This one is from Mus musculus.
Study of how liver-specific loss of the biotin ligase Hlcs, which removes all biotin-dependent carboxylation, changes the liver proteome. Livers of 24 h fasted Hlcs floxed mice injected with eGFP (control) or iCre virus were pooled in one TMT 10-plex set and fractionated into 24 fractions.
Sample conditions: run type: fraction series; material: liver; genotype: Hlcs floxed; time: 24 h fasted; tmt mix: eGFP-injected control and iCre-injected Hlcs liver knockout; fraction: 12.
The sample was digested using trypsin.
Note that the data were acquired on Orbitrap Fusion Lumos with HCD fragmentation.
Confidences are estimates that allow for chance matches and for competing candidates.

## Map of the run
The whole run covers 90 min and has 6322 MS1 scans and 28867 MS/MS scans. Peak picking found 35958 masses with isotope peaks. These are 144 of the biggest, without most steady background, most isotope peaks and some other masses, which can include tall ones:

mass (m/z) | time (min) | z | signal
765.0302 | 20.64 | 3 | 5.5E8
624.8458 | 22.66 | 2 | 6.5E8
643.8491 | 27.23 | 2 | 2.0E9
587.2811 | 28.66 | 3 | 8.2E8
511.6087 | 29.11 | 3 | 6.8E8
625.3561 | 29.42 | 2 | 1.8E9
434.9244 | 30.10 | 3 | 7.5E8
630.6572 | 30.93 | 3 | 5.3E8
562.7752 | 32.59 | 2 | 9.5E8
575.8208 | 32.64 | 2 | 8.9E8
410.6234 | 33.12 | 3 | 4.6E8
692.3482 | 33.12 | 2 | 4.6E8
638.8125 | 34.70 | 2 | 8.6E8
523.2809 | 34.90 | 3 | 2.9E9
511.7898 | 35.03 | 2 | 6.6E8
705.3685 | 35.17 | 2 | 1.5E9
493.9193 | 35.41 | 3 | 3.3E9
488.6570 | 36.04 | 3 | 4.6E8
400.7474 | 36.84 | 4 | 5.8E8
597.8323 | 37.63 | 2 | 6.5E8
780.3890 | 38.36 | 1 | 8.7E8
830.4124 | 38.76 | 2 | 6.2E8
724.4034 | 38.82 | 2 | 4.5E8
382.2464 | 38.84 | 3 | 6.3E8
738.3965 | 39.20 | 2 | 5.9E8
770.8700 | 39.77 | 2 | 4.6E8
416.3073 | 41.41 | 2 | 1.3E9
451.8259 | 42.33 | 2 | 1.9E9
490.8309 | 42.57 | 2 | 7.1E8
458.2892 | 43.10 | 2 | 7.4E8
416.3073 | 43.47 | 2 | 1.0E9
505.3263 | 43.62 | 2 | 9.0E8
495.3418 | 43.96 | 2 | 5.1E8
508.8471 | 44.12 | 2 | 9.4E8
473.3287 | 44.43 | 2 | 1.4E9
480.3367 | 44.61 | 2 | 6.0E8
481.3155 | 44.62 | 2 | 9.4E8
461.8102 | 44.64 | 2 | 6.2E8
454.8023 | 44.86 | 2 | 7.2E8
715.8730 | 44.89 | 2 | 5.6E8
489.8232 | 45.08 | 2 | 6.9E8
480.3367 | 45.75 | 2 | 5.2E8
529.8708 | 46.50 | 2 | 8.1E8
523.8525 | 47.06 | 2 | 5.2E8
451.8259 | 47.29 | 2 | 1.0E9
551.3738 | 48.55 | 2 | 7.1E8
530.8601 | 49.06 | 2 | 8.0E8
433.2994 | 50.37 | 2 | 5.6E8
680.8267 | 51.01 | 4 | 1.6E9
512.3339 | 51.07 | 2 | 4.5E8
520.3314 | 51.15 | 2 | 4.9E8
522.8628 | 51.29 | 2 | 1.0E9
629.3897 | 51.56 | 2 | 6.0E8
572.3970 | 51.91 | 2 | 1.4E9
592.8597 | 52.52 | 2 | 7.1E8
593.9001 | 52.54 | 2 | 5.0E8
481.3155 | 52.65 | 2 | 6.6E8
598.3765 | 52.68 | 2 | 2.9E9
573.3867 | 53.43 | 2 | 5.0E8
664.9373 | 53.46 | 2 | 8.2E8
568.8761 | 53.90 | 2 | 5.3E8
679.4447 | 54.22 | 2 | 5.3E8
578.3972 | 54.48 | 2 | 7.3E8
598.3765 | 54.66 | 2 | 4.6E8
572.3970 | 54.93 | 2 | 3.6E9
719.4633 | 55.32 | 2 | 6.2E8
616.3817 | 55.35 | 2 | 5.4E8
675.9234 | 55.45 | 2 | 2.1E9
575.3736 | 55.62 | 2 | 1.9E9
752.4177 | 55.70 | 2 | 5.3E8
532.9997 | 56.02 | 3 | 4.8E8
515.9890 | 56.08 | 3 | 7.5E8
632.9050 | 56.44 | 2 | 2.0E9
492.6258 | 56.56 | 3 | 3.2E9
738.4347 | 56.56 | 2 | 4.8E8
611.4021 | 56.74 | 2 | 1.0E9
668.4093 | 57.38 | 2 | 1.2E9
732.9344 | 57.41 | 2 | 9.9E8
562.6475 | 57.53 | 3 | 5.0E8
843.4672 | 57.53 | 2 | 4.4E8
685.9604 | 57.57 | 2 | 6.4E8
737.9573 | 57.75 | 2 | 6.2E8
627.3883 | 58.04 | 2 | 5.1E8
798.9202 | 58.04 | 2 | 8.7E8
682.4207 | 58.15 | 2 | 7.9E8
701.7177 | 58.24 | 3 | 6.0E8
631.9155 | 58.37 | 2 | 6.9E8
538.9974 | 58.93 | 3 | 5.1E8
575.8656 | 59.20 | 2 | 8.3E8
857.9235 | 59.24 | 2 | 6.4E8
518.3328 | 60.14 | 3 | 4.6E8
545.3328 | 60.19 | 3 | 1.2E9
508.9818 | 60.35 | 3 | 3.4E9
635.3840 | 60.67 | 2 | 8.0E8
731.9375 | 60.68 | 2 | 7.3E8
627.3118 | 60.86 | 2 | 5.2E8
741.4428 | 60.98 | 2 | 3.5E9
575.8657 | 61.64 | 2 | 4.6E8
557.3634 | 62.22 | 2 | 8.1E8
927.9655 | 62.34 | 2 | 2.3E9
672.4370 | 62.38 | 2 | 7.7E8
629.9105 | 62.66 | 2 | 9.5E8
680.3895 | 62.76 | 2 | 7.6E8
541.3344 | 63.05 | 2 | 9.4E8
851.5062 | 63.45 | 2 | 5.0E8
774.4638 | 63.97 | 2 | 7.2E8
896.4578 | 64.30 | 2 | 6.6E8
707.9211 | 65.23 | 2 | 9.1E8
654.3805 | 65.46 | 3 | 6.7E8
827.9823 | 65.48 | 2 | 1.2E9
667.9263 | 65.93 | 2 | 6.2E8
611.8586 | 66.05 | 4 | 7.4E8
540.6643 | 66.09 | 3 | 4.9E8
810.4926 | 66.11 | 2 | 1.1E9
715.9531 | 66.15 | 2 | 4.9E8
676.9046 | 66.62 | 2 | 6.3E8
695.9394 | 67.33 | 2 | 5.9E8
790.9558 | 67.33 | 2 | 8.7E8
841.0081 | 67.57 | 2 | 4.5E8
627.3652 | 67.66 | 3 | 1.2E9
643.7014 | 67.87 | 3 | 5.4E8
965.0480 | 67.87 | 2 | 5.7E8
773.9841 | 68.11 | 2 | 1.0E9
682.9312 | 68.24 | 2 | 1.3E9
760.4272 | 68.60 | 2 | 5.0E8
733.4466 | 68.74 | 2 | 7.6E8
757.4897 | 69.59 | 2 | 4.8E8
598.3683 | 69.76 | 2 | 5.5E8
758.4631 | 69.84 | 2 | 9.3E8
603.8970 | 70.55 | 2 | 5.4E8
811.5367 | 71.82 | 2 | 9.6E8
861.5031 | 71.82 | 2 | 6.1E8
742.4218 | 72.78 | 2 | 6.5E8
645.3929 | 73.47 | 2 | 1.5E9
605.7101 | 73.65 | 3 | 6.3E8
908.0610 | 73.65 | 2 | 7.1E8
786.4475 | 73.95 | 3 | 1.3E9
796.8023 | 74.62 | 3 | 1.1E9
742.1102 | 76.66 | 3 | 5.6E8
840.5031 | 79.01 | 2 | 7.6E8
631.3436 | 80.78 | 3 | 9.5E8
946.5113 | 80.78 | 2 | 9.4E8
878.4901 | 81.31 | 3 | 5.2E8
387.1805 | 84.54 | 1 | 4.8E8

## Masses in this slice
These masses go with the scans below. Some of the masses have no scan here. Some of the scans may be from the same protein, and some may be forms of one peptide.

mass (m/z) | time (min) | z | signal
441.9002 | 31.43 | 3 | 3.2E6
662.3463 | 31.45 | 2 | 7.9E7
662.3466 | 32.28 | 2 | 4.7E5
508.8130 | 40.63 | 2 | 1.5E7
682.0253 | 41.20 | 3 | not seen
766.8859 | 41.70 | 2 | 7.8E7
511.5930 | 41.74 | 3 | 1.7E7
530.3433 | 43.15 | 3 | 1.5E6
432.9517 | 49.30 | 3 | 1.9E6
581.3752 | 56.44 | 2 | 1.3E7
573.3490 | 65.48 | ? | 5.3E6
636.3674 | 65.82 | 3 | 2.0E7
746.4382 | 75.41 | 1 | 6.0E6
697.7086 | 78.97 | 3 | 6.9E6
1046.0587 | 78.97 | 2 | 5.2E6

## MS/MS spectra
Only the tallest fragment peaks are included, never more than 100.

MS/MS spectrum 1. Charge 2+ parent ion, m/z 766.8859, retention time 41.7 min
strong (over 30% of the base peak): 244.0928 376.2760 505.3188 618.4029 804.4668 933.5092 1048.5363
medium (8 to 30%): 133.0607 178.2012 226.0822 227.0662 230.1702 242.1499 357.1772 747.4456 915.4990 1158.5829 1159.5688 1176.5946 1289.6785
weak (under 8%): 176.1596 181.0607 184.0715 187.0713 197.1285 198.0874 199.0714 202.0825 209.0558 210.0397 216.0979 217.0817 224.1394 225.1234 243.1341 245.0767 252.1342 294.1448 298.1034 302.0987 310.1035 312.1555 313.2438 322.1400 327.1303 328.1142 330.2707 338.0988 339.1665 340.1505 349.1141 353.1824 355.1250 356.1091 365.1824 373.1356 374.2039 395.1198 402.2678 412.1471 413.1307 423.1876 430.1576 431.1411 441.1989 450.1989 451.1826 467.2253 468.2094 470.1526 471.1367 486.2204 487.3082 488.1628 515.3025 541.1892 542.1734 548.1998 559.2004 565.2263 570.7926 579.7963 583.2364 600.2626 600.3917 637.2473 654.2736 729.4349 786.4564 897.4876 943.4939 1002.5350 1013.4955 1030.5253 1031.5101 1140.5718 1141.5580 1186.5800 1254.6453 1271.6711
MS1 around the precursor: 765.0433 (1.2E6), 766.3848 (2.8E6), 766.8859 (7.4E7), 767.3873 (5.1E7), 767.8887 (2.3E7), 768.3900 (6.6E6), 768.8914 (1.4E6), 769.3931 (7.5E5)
Candidate: DQLQDEGELEK[+229.1629] 99%
From: Cytochrome P450 4A10 (Cyp4a10, O88833)
Annotation: [(376.2760, "y1"), (505.3188, "y2"), (618.4029, "y3"), (747.4456, "y4"), (804.4668, "y5"), (933.5092, "y6"), (1048.5363, "y7"), (1176.5946, "y8"), (1289.6785, "y9"), (244.0928, "b2"), (357.1772, "b3"), (600.2626, "b5"), (487.3082, "y2-H2O"), (600.3917, "y3-H2O"), (729.4349, "y4-H2O"), (786.4564, "y5-H2O"), (915.4990, "y6-H2O"), (1030.5253, "y7-H2O"), (1031.5101, "y7-NH3"), (1158.5829, "y8-H2O"), (1159.5688, "y8-NH3"), (579.7963, "y8-H2O²⁺"), (1271.6711, "y9-H2O"), (226.0822, "b2-H2O"), (227.0662, "b2-NH3"), (339.1665, "b3-H2O"), (340.1505, "b3-NH3"), (467.2253, "b4-H2O"), (468.2094, "b4-NH3"), (583.2364, "b5-NH3"), (216.0979, "a2"), (187.0713, "int EG"), (217.0817, "int DE-CO"), (225.1234, "int EL-H2O"), (242.1499, "int QL"), (243.1341, "int EL"), (245.0767, "int DE"), (302.0987, "int DEG"), (355.1250, "int QDE-H2O"), (373.1356, "int QDE"), (430.1576, "int QDEG"), (431.1411, "int DEGE"), (486.2204, "int LQDE"), (230.1702, "whole tag")]

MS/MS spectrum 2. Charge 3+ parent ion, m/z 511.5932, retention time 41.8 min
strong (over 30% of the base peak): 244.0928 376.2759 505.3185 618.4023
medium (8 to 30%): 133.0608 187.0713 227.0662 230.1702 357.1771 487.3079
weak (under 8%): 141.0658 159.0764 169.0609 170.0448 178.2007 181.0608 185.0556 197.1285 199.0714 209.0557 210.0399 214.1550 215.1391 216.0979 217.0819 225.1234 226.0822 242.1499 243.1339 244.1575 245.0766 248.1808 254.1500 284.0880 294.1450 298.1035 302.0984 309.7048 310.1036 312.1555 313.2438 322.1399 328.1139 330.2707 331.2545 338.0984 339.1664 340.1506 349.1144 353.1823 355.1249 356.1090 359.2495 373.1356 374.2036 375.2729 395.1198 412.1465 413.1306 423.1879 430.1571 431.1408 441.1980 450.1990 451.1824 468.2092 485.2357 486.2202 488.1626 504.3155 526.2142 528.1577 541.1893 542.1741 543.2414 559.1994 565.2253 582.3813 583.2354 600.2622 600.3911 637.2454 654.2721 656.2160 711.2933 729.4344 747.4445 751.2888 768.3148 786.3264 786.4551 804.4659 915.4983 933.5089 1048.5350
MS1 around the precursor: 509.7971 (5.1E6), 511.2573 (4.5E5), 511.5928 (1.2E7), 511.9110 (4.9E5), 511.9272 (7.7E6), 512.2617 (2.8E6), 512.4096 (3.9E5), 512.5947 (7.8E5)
The same neutral mass as scan 1, at another charge and at about the same time. The peaks in common include that scan's b5, y1, y2, y3, y4, y5, y6 and y7.
Candidate: DQLQDEGELEK[+229.1629] 99%
From: Cytochrome P450 4A10 (Cyp4a10, O88833)
Annotation: [(376.2759, "y1"), (505.3185, "y2"), (618.4023, "y3"), (309.7048, "y3²⁺"), (747.4445, "y4"), (804.4659, "y5"), (933.5089, "y6"), (1048.5350, "y7"), (244.0928, "b2"), (357.1771, "b3"), (485.2357, "b4"), (600.2622, "b5"), (786.3264, "b7"), (359.2495, "y1-NH3"), (487.3079, "y2-H2O"), (244.1575, "y2-H2O²⁺"), (600.3911, "y3-H2O"), (729.4344, "y4-H2O"), (786.4551, "y5-H2O"), (915.4983, "y6-H2O"), (226.0822, "b2-H2O"), (227.0662, "b2-NH3"), (339.1664, "b3-H2O"), (340.1506, "b3-NH3"), (468.2092, "b4-NH3"), (583.2354, "b5-NH3"), (711.2933, "b6-H2O"), (768.3148, "b7-H2O"), (216.0979, "a2"), (159.0764, "int EG-CO"), (169.0609, "int EG-H2O"), (187.0713, "int EG"), (214.1550, "int QL-CO"), (215.1391, "int EL-CO"), (217.0819, "int DE-CO"), (225.1234, "int EL-H2O"), (242.1499, "int QL"), (243.1339, "int EL"), (245.0766, "int DE"), (284.0880, "int DEG-H2O"), (302.0984, "int DEG"), (355.1249, "int QDE-H2O"), (373.1356, "int QDE"), (430.1571, "int QDEG"), (431.1408, "int DEGE"), (486.2202, "int LQDE"), (230.1702, "whole tag")]

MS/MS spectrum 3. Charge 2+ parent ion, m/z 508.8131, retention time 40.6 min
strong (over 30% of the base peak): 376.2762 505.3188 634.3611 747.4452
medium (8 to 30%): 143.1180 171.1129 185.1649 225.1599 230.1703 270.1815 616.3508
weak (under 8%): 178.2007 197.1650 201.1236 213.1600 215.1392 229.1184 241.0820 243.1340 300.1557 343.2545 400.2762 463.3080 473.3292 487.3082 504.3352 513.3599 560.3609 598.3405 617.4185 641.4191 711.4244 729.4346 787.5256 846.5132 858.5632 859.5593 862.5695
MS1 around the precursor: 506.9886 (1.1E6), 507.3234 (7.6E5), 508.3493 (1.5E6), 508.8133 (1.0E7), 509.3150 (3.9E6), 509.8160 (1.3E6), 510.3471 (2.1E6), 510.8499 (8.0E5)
Candidate: GLVIEEK[+229.1629] 99%
From: Phosphopantothenate--cysteine ligase (Ppcs, Q8VDG5)
Annotation: [(376.2762, "y1"), (505.3188, "y2"), (634.3611, "y3"), (747.4452, "y4"), (846.5132, "y5"), (171.1129, "b2"), (270.1815, "b3"), (487.3082, "y2-H2O"), (616.3508, "y3-H2O"), (729.4346, "y4-H2O"), (143.1180, "a2"), (185.1649, "int LV-CO"), (213.1600, "int LV"), (215.1392, "int IE-CO"), (243.1340, "int IE"), (230.1703, "whole tag")]

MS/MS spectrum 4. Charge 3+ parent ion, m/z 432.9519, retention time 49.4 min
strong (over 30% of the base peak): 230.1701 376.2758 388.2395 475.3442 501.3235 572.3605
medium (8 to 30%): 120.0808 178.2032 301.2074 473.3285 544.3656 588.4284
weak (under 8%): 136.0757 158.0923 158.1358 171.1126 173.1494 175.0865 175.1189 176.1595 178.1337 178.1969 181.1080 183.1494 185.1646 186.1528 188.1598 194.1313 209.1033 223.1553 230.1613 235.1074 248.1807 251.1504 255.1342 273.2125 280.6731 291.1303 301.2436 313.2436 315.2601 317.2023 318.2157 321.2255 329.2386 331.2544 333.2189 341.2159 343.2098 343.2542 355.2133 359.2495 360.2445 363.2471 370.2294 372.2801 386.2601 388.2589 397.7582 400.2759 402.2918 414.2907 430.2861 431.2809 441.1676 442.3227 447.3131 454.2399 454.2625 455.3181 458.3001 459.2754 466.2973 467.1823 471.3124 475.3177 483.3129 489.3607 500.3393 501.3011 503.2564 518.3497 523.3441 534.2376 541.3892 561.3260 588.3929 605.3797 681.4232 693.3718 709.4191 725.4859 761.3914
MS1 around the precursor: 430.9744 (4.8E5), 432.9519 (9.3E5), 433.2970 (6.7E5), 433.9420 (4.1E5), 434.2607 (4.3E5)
Candidate: [+229.1629]-ASLAHLVK[+229.1629] 99%
From: FYVE and coiled-coil domain-containing protein 1 (Fyco1, Q8VDC1)
Annotation: [(376.2758, "y1"), (475.3442, "y2"), (588.4284, "y3"), (725.4859, "y4"), (363.2471, "y4²⁺"), (301.2074, "b1"), (388.2395, "b2"), (501.3235, "b3"), (572.3605, "b4"), (709.4191, "b5"), (355.2133, "b5²⁺"), (359.2495, "y1-NH3"), (370.2294, "b2-H2O"), (483.3129, "b3-H2O"), (273.2125, "a1"), (360.2445, "a2"), (473.3285, "a3"), (544.3656, "a4"), (681.4232, "a5"), (181.1080, "int AH-CO"), (209.1033, "int AH"), (223.1553, "int HL-CO"), (251.1504, "int HL"), (230.1701, "whole tag")]

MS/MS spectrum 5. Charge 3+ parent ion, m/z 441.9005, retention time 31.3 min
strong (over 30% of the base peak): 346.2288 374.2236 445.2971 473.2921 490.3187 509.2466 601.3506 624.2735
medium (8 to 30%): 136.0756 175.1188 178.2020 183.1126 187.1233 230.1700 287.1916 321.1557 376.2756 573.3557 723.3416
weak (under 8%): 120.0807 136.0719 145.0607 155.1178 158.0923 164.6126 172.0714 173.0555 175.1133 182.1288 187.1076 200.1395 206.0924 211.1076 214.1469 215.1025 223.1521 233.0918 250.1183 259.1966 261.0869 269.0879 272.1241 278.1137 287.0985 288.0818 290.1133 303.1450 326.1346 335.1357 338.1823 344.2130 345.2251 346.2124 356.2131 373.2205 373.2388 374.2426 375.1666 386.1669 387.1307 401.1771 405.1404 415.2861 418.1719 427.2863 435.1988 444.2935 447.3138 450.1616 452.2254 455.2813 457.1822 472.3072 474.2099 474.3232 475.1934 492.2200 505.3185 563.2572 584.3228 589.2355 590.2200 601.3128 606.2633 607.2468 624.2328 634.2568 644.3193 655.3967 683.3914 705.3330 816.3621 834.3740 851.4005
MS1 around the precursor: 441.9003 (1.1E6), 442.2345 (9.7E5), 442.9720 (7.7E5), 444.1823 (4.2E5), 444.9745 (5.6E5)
Candidate: [+229.1629]-GSVQVDGNYR 99%
From: Cytochrome P450 4A10 (Cyp4a10, O88833)
Annotation: [(175.1188, "y1"), (338.1823, "y2"), (452.2254, "y3"), (509.2466, "y4"), (624.2735, "y5"), (723.3416, "y6"), (851.4005, "y7"), (287.1916, "b1"), (374.2236, "b2"), (473.2921, "b3"), (601.3506, "b4"), (158.0923, "y1-NH3"), (321.1557, "y2-NH3"), (435.1988, "y3-NH3"), (492.2200, "y4-NH3"), (606.2633, "y5-H2O"), (607.2468, "y5-NH3"), (705.3330, "y6-H2O"), (834.3740, "y7-NH3"), (356.2131, "b2-H2O"), (455.2813, "b3-H2O"), (584.3228, "b4-NH3"), (683.3914, "b5-NH3"), (259.1966, "a1"), (346.2288, "a2"), (445.2971, "a3"), (573.3557, "a4"), (145.0607, "int DG-CO"), (172.0714, "int GN"), (173.0555, "int DG"), (187.1076, "int SV"), (215.1025, "int VD"), (250.1183, "int NY-CO"), (272.1241, "int VDG"), (278.1137, "int NY"), (287.0985, "int DGN"), (335.1357, "int GNY"), (386.1669, "int VDGN"), (450.1616, "int DGNY"), (136.0756, "imm Y"), (230.1700, "whole tag")]

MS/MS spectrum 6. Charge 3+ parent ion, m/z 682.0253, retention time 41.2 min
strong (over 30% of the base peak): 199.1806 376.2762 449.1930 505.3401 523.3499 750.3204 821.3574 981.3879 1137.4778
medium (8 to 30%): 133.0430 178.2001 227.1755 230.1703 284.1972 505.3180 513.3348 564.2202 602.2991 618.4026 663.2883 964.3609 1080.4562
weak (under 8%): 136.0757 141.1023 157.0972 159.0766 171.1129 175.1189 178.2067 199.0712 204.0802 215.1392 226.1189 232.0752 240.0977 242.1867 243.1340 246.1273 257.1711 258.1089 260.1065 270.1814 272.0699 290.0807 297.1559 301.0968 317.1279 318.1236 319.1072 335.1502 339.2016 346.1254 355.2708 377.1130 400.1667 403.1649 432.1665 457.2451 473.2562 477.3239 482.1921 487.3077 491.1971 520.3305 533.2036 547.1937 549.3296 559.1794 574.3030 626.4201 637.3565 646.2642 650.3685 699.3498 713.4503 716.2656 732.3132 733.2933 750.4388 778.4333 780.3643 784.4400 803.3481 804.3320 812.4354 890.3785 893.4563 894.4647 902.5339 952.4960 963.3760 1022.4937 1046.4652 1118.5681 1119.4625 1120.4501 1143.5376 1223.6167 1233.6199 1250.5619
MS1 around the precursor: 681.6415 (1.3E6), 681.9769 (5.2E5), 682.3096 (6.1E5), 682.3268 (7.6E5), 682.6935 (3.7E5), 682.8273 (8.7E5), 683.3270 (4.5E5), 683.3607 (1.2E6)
Candidate: [+229.1629]-EGGEPITDDSTSLHK[+229.1629] 90%
From: FYVE and coiled-coil domain-containing protein 1 (Fyco1, Q8VDC1)
Annotation: [(376.2762, "y1"), (513.3348, "y2"), (257.1711, "y2²⁺"), (626.4201, "y3"), (713.4503, "y4"), (473.2562, "b3"), (602.2991, "b4"), (699.3498, "b5"), (812.4354, "b6"), (1143.5376, "b9"), (574.3030, "a4"), (784.4400, "a6"), (230.1703, "whole tag")]

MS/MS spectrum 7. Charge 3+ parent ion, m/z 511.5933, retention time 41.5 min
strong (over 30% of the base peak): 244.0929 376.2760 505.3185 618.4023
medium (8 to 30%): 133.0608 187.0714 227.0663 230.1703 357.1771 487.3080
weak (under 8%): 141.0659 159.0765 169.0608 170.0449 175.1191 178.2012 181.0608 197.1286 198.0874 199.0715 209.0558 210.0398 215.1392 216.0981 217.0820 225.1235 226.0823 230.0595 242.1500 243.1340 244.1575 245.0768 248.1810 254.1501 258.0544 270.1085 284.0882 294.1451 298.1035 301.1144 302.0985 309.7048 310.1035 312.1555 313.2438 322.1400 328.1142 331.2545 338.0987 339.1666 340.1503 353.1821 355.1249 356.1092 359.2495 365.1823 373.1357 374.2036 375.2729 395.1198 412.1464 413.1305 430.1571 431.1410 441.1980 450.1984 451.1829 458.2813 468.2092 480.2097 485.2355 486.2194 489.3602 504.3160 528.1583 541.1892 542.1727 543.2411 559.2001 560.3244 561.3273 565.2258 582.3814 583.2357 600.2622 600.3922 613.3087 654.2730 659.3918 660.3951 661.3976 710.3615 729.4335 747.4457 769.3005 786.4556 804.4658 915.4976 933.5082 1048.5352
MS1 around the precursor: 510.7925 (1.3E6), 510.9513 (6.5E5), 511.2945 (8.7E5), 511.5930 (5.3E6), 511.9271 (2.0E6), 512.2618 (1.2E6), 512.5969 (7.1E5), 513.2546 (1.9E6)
Same precursor as scan 2 and at about the same time. Shared peaks include scan 2's y1, y2, y3, y3²⁺, y4, y5, y6 and y7.
Candidate: DQLQDEGELEK[+229.1629] 99%
From: Cytochrome P450 4A10 (Cyp4a10, O88833)
Annotation: [(376.2760, "y1"), (505.3185, "y2"), (618.4023, "y3"), (309.7048, "y3²⁺"), (747.4457, "y4"), (804.4658, "y5"), (933.5082, "y6"), (1048.5352, "y7"), (244.0929, "b2"), (357.1771, "b3"), (485.2355, "b4"), (600.2622, "b5"), (359.2495, "y1-NH3"), (487.3080, "y2-H2O"), (244.1575, "y2-H2O²⁺"), (600.3922, "y3-H2O"), (729.4335, "y4-H2O"), (786.4556, "y5-H2O"), (915.4976, "y6-H2O"), (226.0823, "b2-H2O"), (227.0663, "b2-NH3"), (339.1666, "b3-H2O"), (340.1503, "b3-NH3"), (468.2092, "b4-NH3"), (583.2357, "b5-NH3"), (769.3005, "b7-NH3"), (216.0981, "a2"), (159.0765, "int EG-CO"), (169.0608, "int EG-H2O"), (187.0714, "int EG"), (215.1392, "int EL-CO"), (217.0820, "int DE-CO"), (225.1235, "int EL-H2O"), (242.1500, "int QL"), (243.1340, "int EL"), (245.0768, "int DE"), (284.0882, "int DEG-H2O"), (302.0985, "int DEG"), (355.1249, "int QDE-H2O"), (373.1357, "int QDE"), (430.1571, "int QDEG"), (431.1410, "int DEGE"), (486.2194, "int LQDE"), (230.1703, "whole tag")]

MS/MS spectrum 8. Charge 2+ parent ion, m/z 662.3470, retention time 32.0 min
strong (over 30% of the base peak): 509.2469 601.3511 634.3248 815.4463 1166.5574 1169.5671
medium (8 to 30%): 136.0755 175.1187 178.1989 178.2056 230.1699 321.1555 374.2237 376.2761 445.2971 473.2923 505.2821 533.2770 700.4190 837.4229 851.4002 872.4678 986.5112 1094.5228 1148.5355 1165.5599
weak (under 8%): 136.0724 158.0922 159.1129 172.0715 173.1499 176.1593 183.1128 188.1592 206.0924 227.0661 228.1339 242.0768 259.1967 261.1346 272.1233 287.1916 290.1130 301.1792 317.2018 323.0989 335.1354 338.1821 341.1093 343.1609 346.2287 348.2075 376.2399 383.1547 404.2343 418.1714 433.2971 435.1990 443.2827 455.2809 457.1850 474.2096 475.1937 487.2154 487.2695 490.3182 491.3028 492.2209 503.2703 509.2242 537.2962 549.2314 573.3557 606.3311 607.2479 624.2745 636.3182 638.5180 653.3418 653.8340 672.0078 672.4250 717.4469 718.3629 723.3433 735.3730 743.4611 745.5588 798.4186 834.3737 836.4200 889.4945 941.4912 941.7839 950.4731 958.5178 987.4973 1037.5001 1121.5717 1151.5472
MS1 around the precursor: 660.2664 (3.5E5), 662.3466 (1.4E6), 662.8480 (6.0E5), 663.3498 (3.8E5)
Same neutral mass as scan 5, at another charge. Recurring here: that scan's b3, b4, y1, y2, y4, y5, y6 and y7.
Candidate: [+229.1629]-GSVQVDGNYR 99%
From: Cytochrome P450 4A10 (Cyp4a10, O88833)
Annotation: [(175.1187, "y1"), (338.1821, "y2"), (509.2469, "y4"), (624.2745, "y5"), (723.3433, "y6"), (851.4002, "y7"), (950.4731, "y8"), (1037.5001, "y9"), (287.1916, "b1"), (374.2237, "b2"), (473.2923, "b3"), (601.3511, "b4"), (700.4190, "b5"), (815.4463, "b6"), (872.4678, "b7"), (986.5112, "b8"), (158.0922, "y1-NH3"), (321.1555, "y2-NH3"), (435.1990, "y3-NH3"), (492.2209, "y4-NH3"), (607.2479, "y5-NH3"), (834.3737, "y7-NH3"), (455.2809, "b3-H2O"), (798.4186, "b6-NH3"), (259.1967, "a1"), (346.2287, "a2"), (445.2971, "a3"), (573.3557, "a4"), (672.4250, "a5"), (958.5178, "a8"), (653.3418, "prec-H2O²⁺"), (653.8340, "prec-NH3²⁺"), (172.0715, "int GN"), (228.1339, "int VQ"), (272.1233, "int VDG"), (335.1354, "int GNY"), (343.1609, "int QVD"), (136.0755, "imm Y"), (230.1699, "whole tag")]

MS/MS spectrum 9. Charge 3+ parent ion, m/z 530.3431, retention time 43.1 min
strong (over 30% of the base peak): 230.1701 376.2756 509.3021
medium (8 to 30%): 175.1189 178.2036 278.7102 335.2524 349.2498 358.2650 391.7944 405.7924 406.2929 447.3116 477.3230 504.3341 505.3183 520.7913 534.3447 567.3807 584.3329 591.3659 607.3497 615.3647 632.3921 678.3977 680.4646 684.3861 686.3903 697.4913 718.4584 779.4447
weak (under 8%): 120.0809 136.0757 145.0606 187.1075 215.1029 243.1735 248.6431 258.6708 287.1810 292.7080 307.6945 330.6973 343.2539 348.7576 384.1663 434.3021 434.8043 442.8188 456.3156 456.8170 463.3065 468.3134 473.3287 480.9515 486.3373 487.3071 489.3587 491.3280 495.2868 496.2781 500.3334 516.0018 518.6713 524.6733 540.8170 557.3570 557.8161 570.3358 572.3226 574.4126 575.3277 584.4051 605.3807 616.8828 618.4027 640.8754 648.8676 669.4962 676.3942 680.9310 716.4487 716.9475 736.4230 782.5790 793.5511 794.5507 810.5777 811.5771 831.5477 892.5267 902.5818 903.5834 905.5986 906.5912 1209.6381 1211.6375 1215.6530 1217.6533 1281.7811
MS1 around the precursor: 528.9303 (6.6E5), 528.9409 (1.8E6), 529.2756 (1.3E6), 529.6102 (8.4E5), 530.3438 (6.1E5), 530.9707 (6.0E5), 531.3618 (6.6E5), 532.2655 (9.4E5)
Candidate: [+229.1629]-RVVLITSGGTK[+229.1629] 99%
From: Phosphopantothenate--cysteine ligase (Ppcs, Q8VDG5)
Annotation: [(376.2756, "y1"), (477.3230, "y2"), (534.3447, "y3"), (591.3659, "y4"), (678.3977, "y5"), (779.4447, "y6"), (892.5267, "y7"), (243.1735, "b2²⁺"), (584.4051, "b3"), (292.7080, "b3²⁺"), (697.4913, "b4"), (349.2498, "b4²⁺"), (810.5777, "b5"), (405.7924, "b5²⁺"), (456.3156, "b6²⁺"), (358.2650, "y1-H2O"), (258.6708, "y3-H2O²⁺"), (287.1810, "y4-H2O²⁺"), (330.6973, "y5-H2O²⁺"), (468.3134, "b2-NH3"), (567.3807, "b3-NH3"), (680.4646, "b4-NH3"), (793.5511, "b5-NH3"), (447.3116, "b6-H2O²⁺"), (669.4962, "a4"), (782.5790, "a5"), (230.1701, "whole tag")]

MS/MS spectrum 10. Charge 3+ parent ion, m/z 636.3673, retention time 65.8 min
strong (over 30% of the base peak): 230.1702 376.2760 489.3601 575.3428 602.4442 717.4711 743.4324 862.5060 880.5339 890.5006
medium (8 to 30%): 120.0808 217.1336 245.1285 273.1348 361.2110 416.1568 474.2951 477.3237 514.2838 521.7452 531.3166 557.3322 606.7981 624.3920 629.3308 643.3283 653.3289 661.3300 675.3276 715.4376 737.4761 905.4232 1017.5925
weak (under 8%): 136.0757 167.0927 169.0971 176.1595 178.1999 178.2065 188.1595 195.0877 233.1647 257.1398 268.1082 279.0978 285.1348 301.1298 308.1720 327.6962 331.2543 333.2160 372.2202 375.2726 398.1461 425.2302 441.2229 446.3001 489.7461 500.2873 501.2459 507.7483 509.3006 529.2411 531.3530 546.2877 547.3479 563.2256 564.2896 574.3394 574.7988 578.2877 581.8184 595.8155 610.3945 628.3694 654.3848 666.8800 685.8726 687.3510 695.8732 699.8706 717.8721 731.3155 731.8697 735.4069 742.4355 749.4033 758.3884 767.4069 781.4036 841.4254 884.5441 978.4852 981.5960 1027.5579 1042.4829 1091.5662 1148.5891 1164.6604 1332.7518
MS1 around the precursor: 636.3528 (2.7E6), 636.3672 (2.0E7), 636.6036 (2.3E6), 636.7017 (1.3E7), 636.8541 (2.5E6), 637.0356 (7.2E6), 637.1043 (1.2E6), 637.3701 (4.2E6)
Candidate: [+229.1629]-MLTPAFHYDILK[+229.1629] 99%
From: Cytochrome P450 4A10 (Cyp4a10, O88833) (or a close relative)
Annotation: [(376.2760, "y1"), (489.3601, "y2"), (602.4442, "y3"), (717.4711, "y4"), (880.5339, "y5"), (1017.5925, "y6"), (509.3006, "y6²⁺"), (1164.6604, "y7"), (1332.7518, "y9"), (666.8800, "y9²⁺"), (361.2110, "b1"), (474.2951, "b2"), (575.3428, "b3"), (743.4324, "b5"), (890.5006, "b6"), (1027.5579, "b7"), (514.2838, "b7²⁺"), (595.8155, "b8²⁺"), (653.3289, "b9²⁺"), (557.3322, "b3-H2O"), (654.3848, "b4-H2O"), (333.2160, "a1"), (446.3001, "a2"), (547.3479, "a3"), (715.4376, "a5"), (862.5060, "a6"), (169.0971, "int PA"), (257.1398, "int FH-CO"), (273.1348, "int HY-CO"), (279.0978, "int YD"), (285.1348, "int FH"), (301.1298, "int HY"), (416.1568, "int HYD"), (529.2411, "int HYDI"), (563.2256, "int FHYD"), (731.3155, "int PAFHYD"), (120.0808, "imm F"), (136.0757, "imm Y"), (230.1702, "whole tag")]

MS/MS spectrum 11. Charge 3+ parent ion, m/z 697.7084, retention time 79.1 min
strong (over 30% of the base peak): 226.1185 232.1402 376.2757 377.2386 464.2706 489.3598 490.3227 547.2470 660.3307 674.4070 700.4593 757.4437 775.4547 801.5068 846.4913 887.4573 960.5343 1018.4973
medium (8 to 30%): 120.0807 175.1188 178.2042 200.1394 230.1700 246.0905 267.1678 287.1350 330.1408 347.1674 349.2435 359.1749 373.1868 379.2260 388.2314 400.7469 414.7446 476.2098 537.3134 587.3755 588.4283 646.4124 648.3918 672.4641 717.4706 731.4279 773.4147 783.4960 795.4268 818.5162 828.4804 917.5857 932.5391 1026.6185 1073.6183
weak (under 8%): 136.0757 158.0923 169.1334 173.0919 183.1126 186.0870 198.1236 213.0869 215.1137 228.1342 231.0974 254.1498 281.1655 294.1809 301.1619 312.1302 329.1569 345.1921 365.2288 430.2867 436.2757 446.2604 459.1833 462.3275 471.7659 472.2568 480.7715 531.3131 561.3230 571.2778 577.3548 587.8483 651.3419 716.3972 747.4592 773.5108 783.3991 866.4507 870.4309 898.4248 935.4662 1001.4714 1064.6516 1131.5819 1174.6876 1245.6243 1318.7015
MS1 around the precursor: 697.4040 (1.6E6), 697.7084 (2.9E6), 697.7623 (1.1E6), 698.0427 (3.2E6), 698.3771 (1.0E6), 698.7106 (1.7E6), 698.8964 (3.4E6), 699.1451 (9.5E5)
Candidate: [+229.1629]-FSPLTANLMNLLAENGR isolated at M+1 90%
From: ATP synthase peripheral stalk subunit OSCP, mitochondrial (Atp5po, Q9DB20)
Annotation: [(175.1188, "y1"), (232.1402, "y2"), (377.2386, "b1"), (464.2706, "b2"), (561.3230, "b3"), (674.4070, "b4"), (775.4547, "b5"), (846.4913, "b6"), (960.5343, "b7"), (1073.6183, "b8"), (1318.7015, "b10"), (158.0923, "y1-NH3"), (215.1137, "y2-NH3"), (329.1569, "y3-NH3"), (446.2604, "b2-H2O"), (757.4437, "b5-H2O"), (828.4804, "b6-H2O"), (349.2435, "a1"), (436.2757, "a2"), (646.4124, "a4"), (747.4592, "a5"), (932.5391, "a7"), (287.1350, "int TAN"), (359.1749, "int NLM"), (472.2568, "int LMNL"), (120.0807, "imm F"), (230.1700, "whole tag")]

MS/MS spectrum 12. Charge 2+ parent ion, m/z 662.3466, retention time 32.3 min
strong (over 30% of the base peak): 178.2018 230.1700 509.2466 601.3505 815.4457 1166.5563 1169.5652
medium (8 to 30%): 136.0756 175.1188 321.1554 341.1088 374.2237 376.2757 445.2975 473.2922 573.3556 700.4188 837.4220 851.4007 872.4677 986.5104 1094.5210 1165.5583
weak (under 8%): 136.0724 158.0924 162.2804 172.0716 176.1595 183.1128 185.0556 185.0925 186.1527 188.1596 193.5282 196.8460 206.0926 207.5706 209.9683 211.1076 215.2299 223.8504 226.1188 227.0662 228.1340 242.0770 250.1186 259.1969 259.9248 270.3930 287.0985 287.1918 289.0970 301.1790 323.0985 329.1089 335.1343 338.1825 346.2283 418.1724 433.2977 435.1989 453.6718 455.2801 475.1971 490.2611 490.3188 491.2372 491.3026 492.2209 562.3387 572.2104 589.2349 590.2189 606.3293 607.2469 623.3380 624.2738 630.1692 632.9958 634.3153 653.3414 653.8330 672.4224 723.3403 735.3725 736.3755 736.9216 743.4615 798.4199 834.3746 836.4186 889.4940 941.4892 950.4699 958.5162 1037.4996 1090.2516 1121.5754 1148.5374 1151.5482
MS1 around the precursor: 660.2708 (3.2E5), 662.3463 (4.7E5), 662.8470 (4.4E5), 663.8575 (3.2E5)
Same precursor as scan 8 and at about the same time. Recurring here: scan 8's y1, y2, y4, y5, y6, y7, y8 and y9.
Candidate: [+229.1629]-GSVQVDGNYR 99%
From: Cytochrome P450 4A10 (Cyp4a10, O88833)
Annotation: [(175.1188, "y1"), (338.1825, "y2"), (509.2466, "y4"), (624.2738, "y5"), (723.3403, "y6"), (851.4007, "y7"), (950.4699, "y8"), (1037.4996, "y9"), (287.1918, "b1"), (374.2237, "b2"), (473.2922, "b3"), (601.3505, "b4"), (700.4188, "b5"), (815.4457, "b6"), (872.4677, "b7"), (986.5104, "b8"), (158.0924, "y1-NH3"), (321.1554, "y2-NH3"), (435.1989, "y3-NH3"), (491.2372, "y4-H2O"), (492.2209, "y4-NH3"), (607.2469, "y5-NH3"), (834.3746, "y7-NH3"), (455.2801, "b3-H2O"), (798.4199, "b6-NH3"), (259.1969, "a1"), (346.2283, "a2"), (445.2975, "a3"), (573.3556, "a4"), (672.4224, "a5"), (958.5162, "a8"), (653.3414, "prec-H2O²⁺"), (653.8330, "prec-NH3²⁺"), (172.0716, "int GN"), (228.1340, "int VQ"), (287.0985, "int DGN"), (335.1343, "int GNY"), (136.0756, "imm Y"), (230.1700, "whole tag")]

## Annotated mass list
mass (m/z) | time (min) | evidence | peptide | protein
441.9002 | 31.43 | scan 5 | [+229.1629]-GSVQVDGNYR | Cyp4a10
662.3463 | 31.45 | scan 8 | [+229.1629]-GSVQVDGNYR | Cyp4a10
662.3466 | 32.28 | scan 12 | [+229.1629]-GSVQVDGNYR | Cyp4a10
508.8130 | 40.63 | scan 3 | GLVIEEK[+229.1629] | Ppcs
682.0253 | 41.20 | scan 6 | [+229.1629]-EGGEPITDDSTSLHK[+229.1629] | Fyco1
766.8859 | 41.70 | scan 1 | DQLQDEGELEK[+229.1629] | Cyp4a10
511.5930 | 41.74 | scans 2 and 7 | DQLQDEGELEK[+229.1629] | Cyp4a10
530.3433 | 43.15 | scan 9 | [+229.1629]-RVVLITSGGTK[+229.1629] | Ppcs
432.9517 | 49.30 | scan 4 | [+229.1629]-ASLAHLVK[+229.1629] | Fyco1
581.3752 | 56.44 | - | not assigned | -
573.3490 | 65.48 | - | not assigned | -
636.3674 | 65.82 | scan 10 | [+229.1629]-MLTPAFHYDILK[+229.1629] | Cyp4a10 (or a close relative)
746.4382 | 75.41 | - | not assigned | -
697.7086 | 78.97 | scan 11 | [+229.1629]-FSPLTANLMNLLAENGR isolated at M+1 | Atp5po
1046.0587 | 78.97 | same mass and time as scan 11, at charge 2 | [+229.1629]-FSPLTANLMNLLAENGR isolated at M+1 | Atp5po

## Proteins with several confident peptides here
- Scans 1, 2, 5, 7, 8, 10 and 12: 3 peptides of Cytochrome P450 4A10 (Cyp4a10, O88833). These scans cover residues 144-155, 205-214 and 271-281 of its 509 residues. 1 of the peptides could also come from a close relative.
- Scans 3 and 9: 2 peptides of Phosphopantothenate--cysteine ligase (Ppcs, Q8VDG5). These scans cover residues 36-46 and 288-294 of its 311 residues.
- Scans 4 and 6: 2 peptides of FYVE and coiled-coil domain-containing protein 1 (Fyco1, Q8VDC1). These scans cover residues 30-44 and 434-441 of its 1437 residues.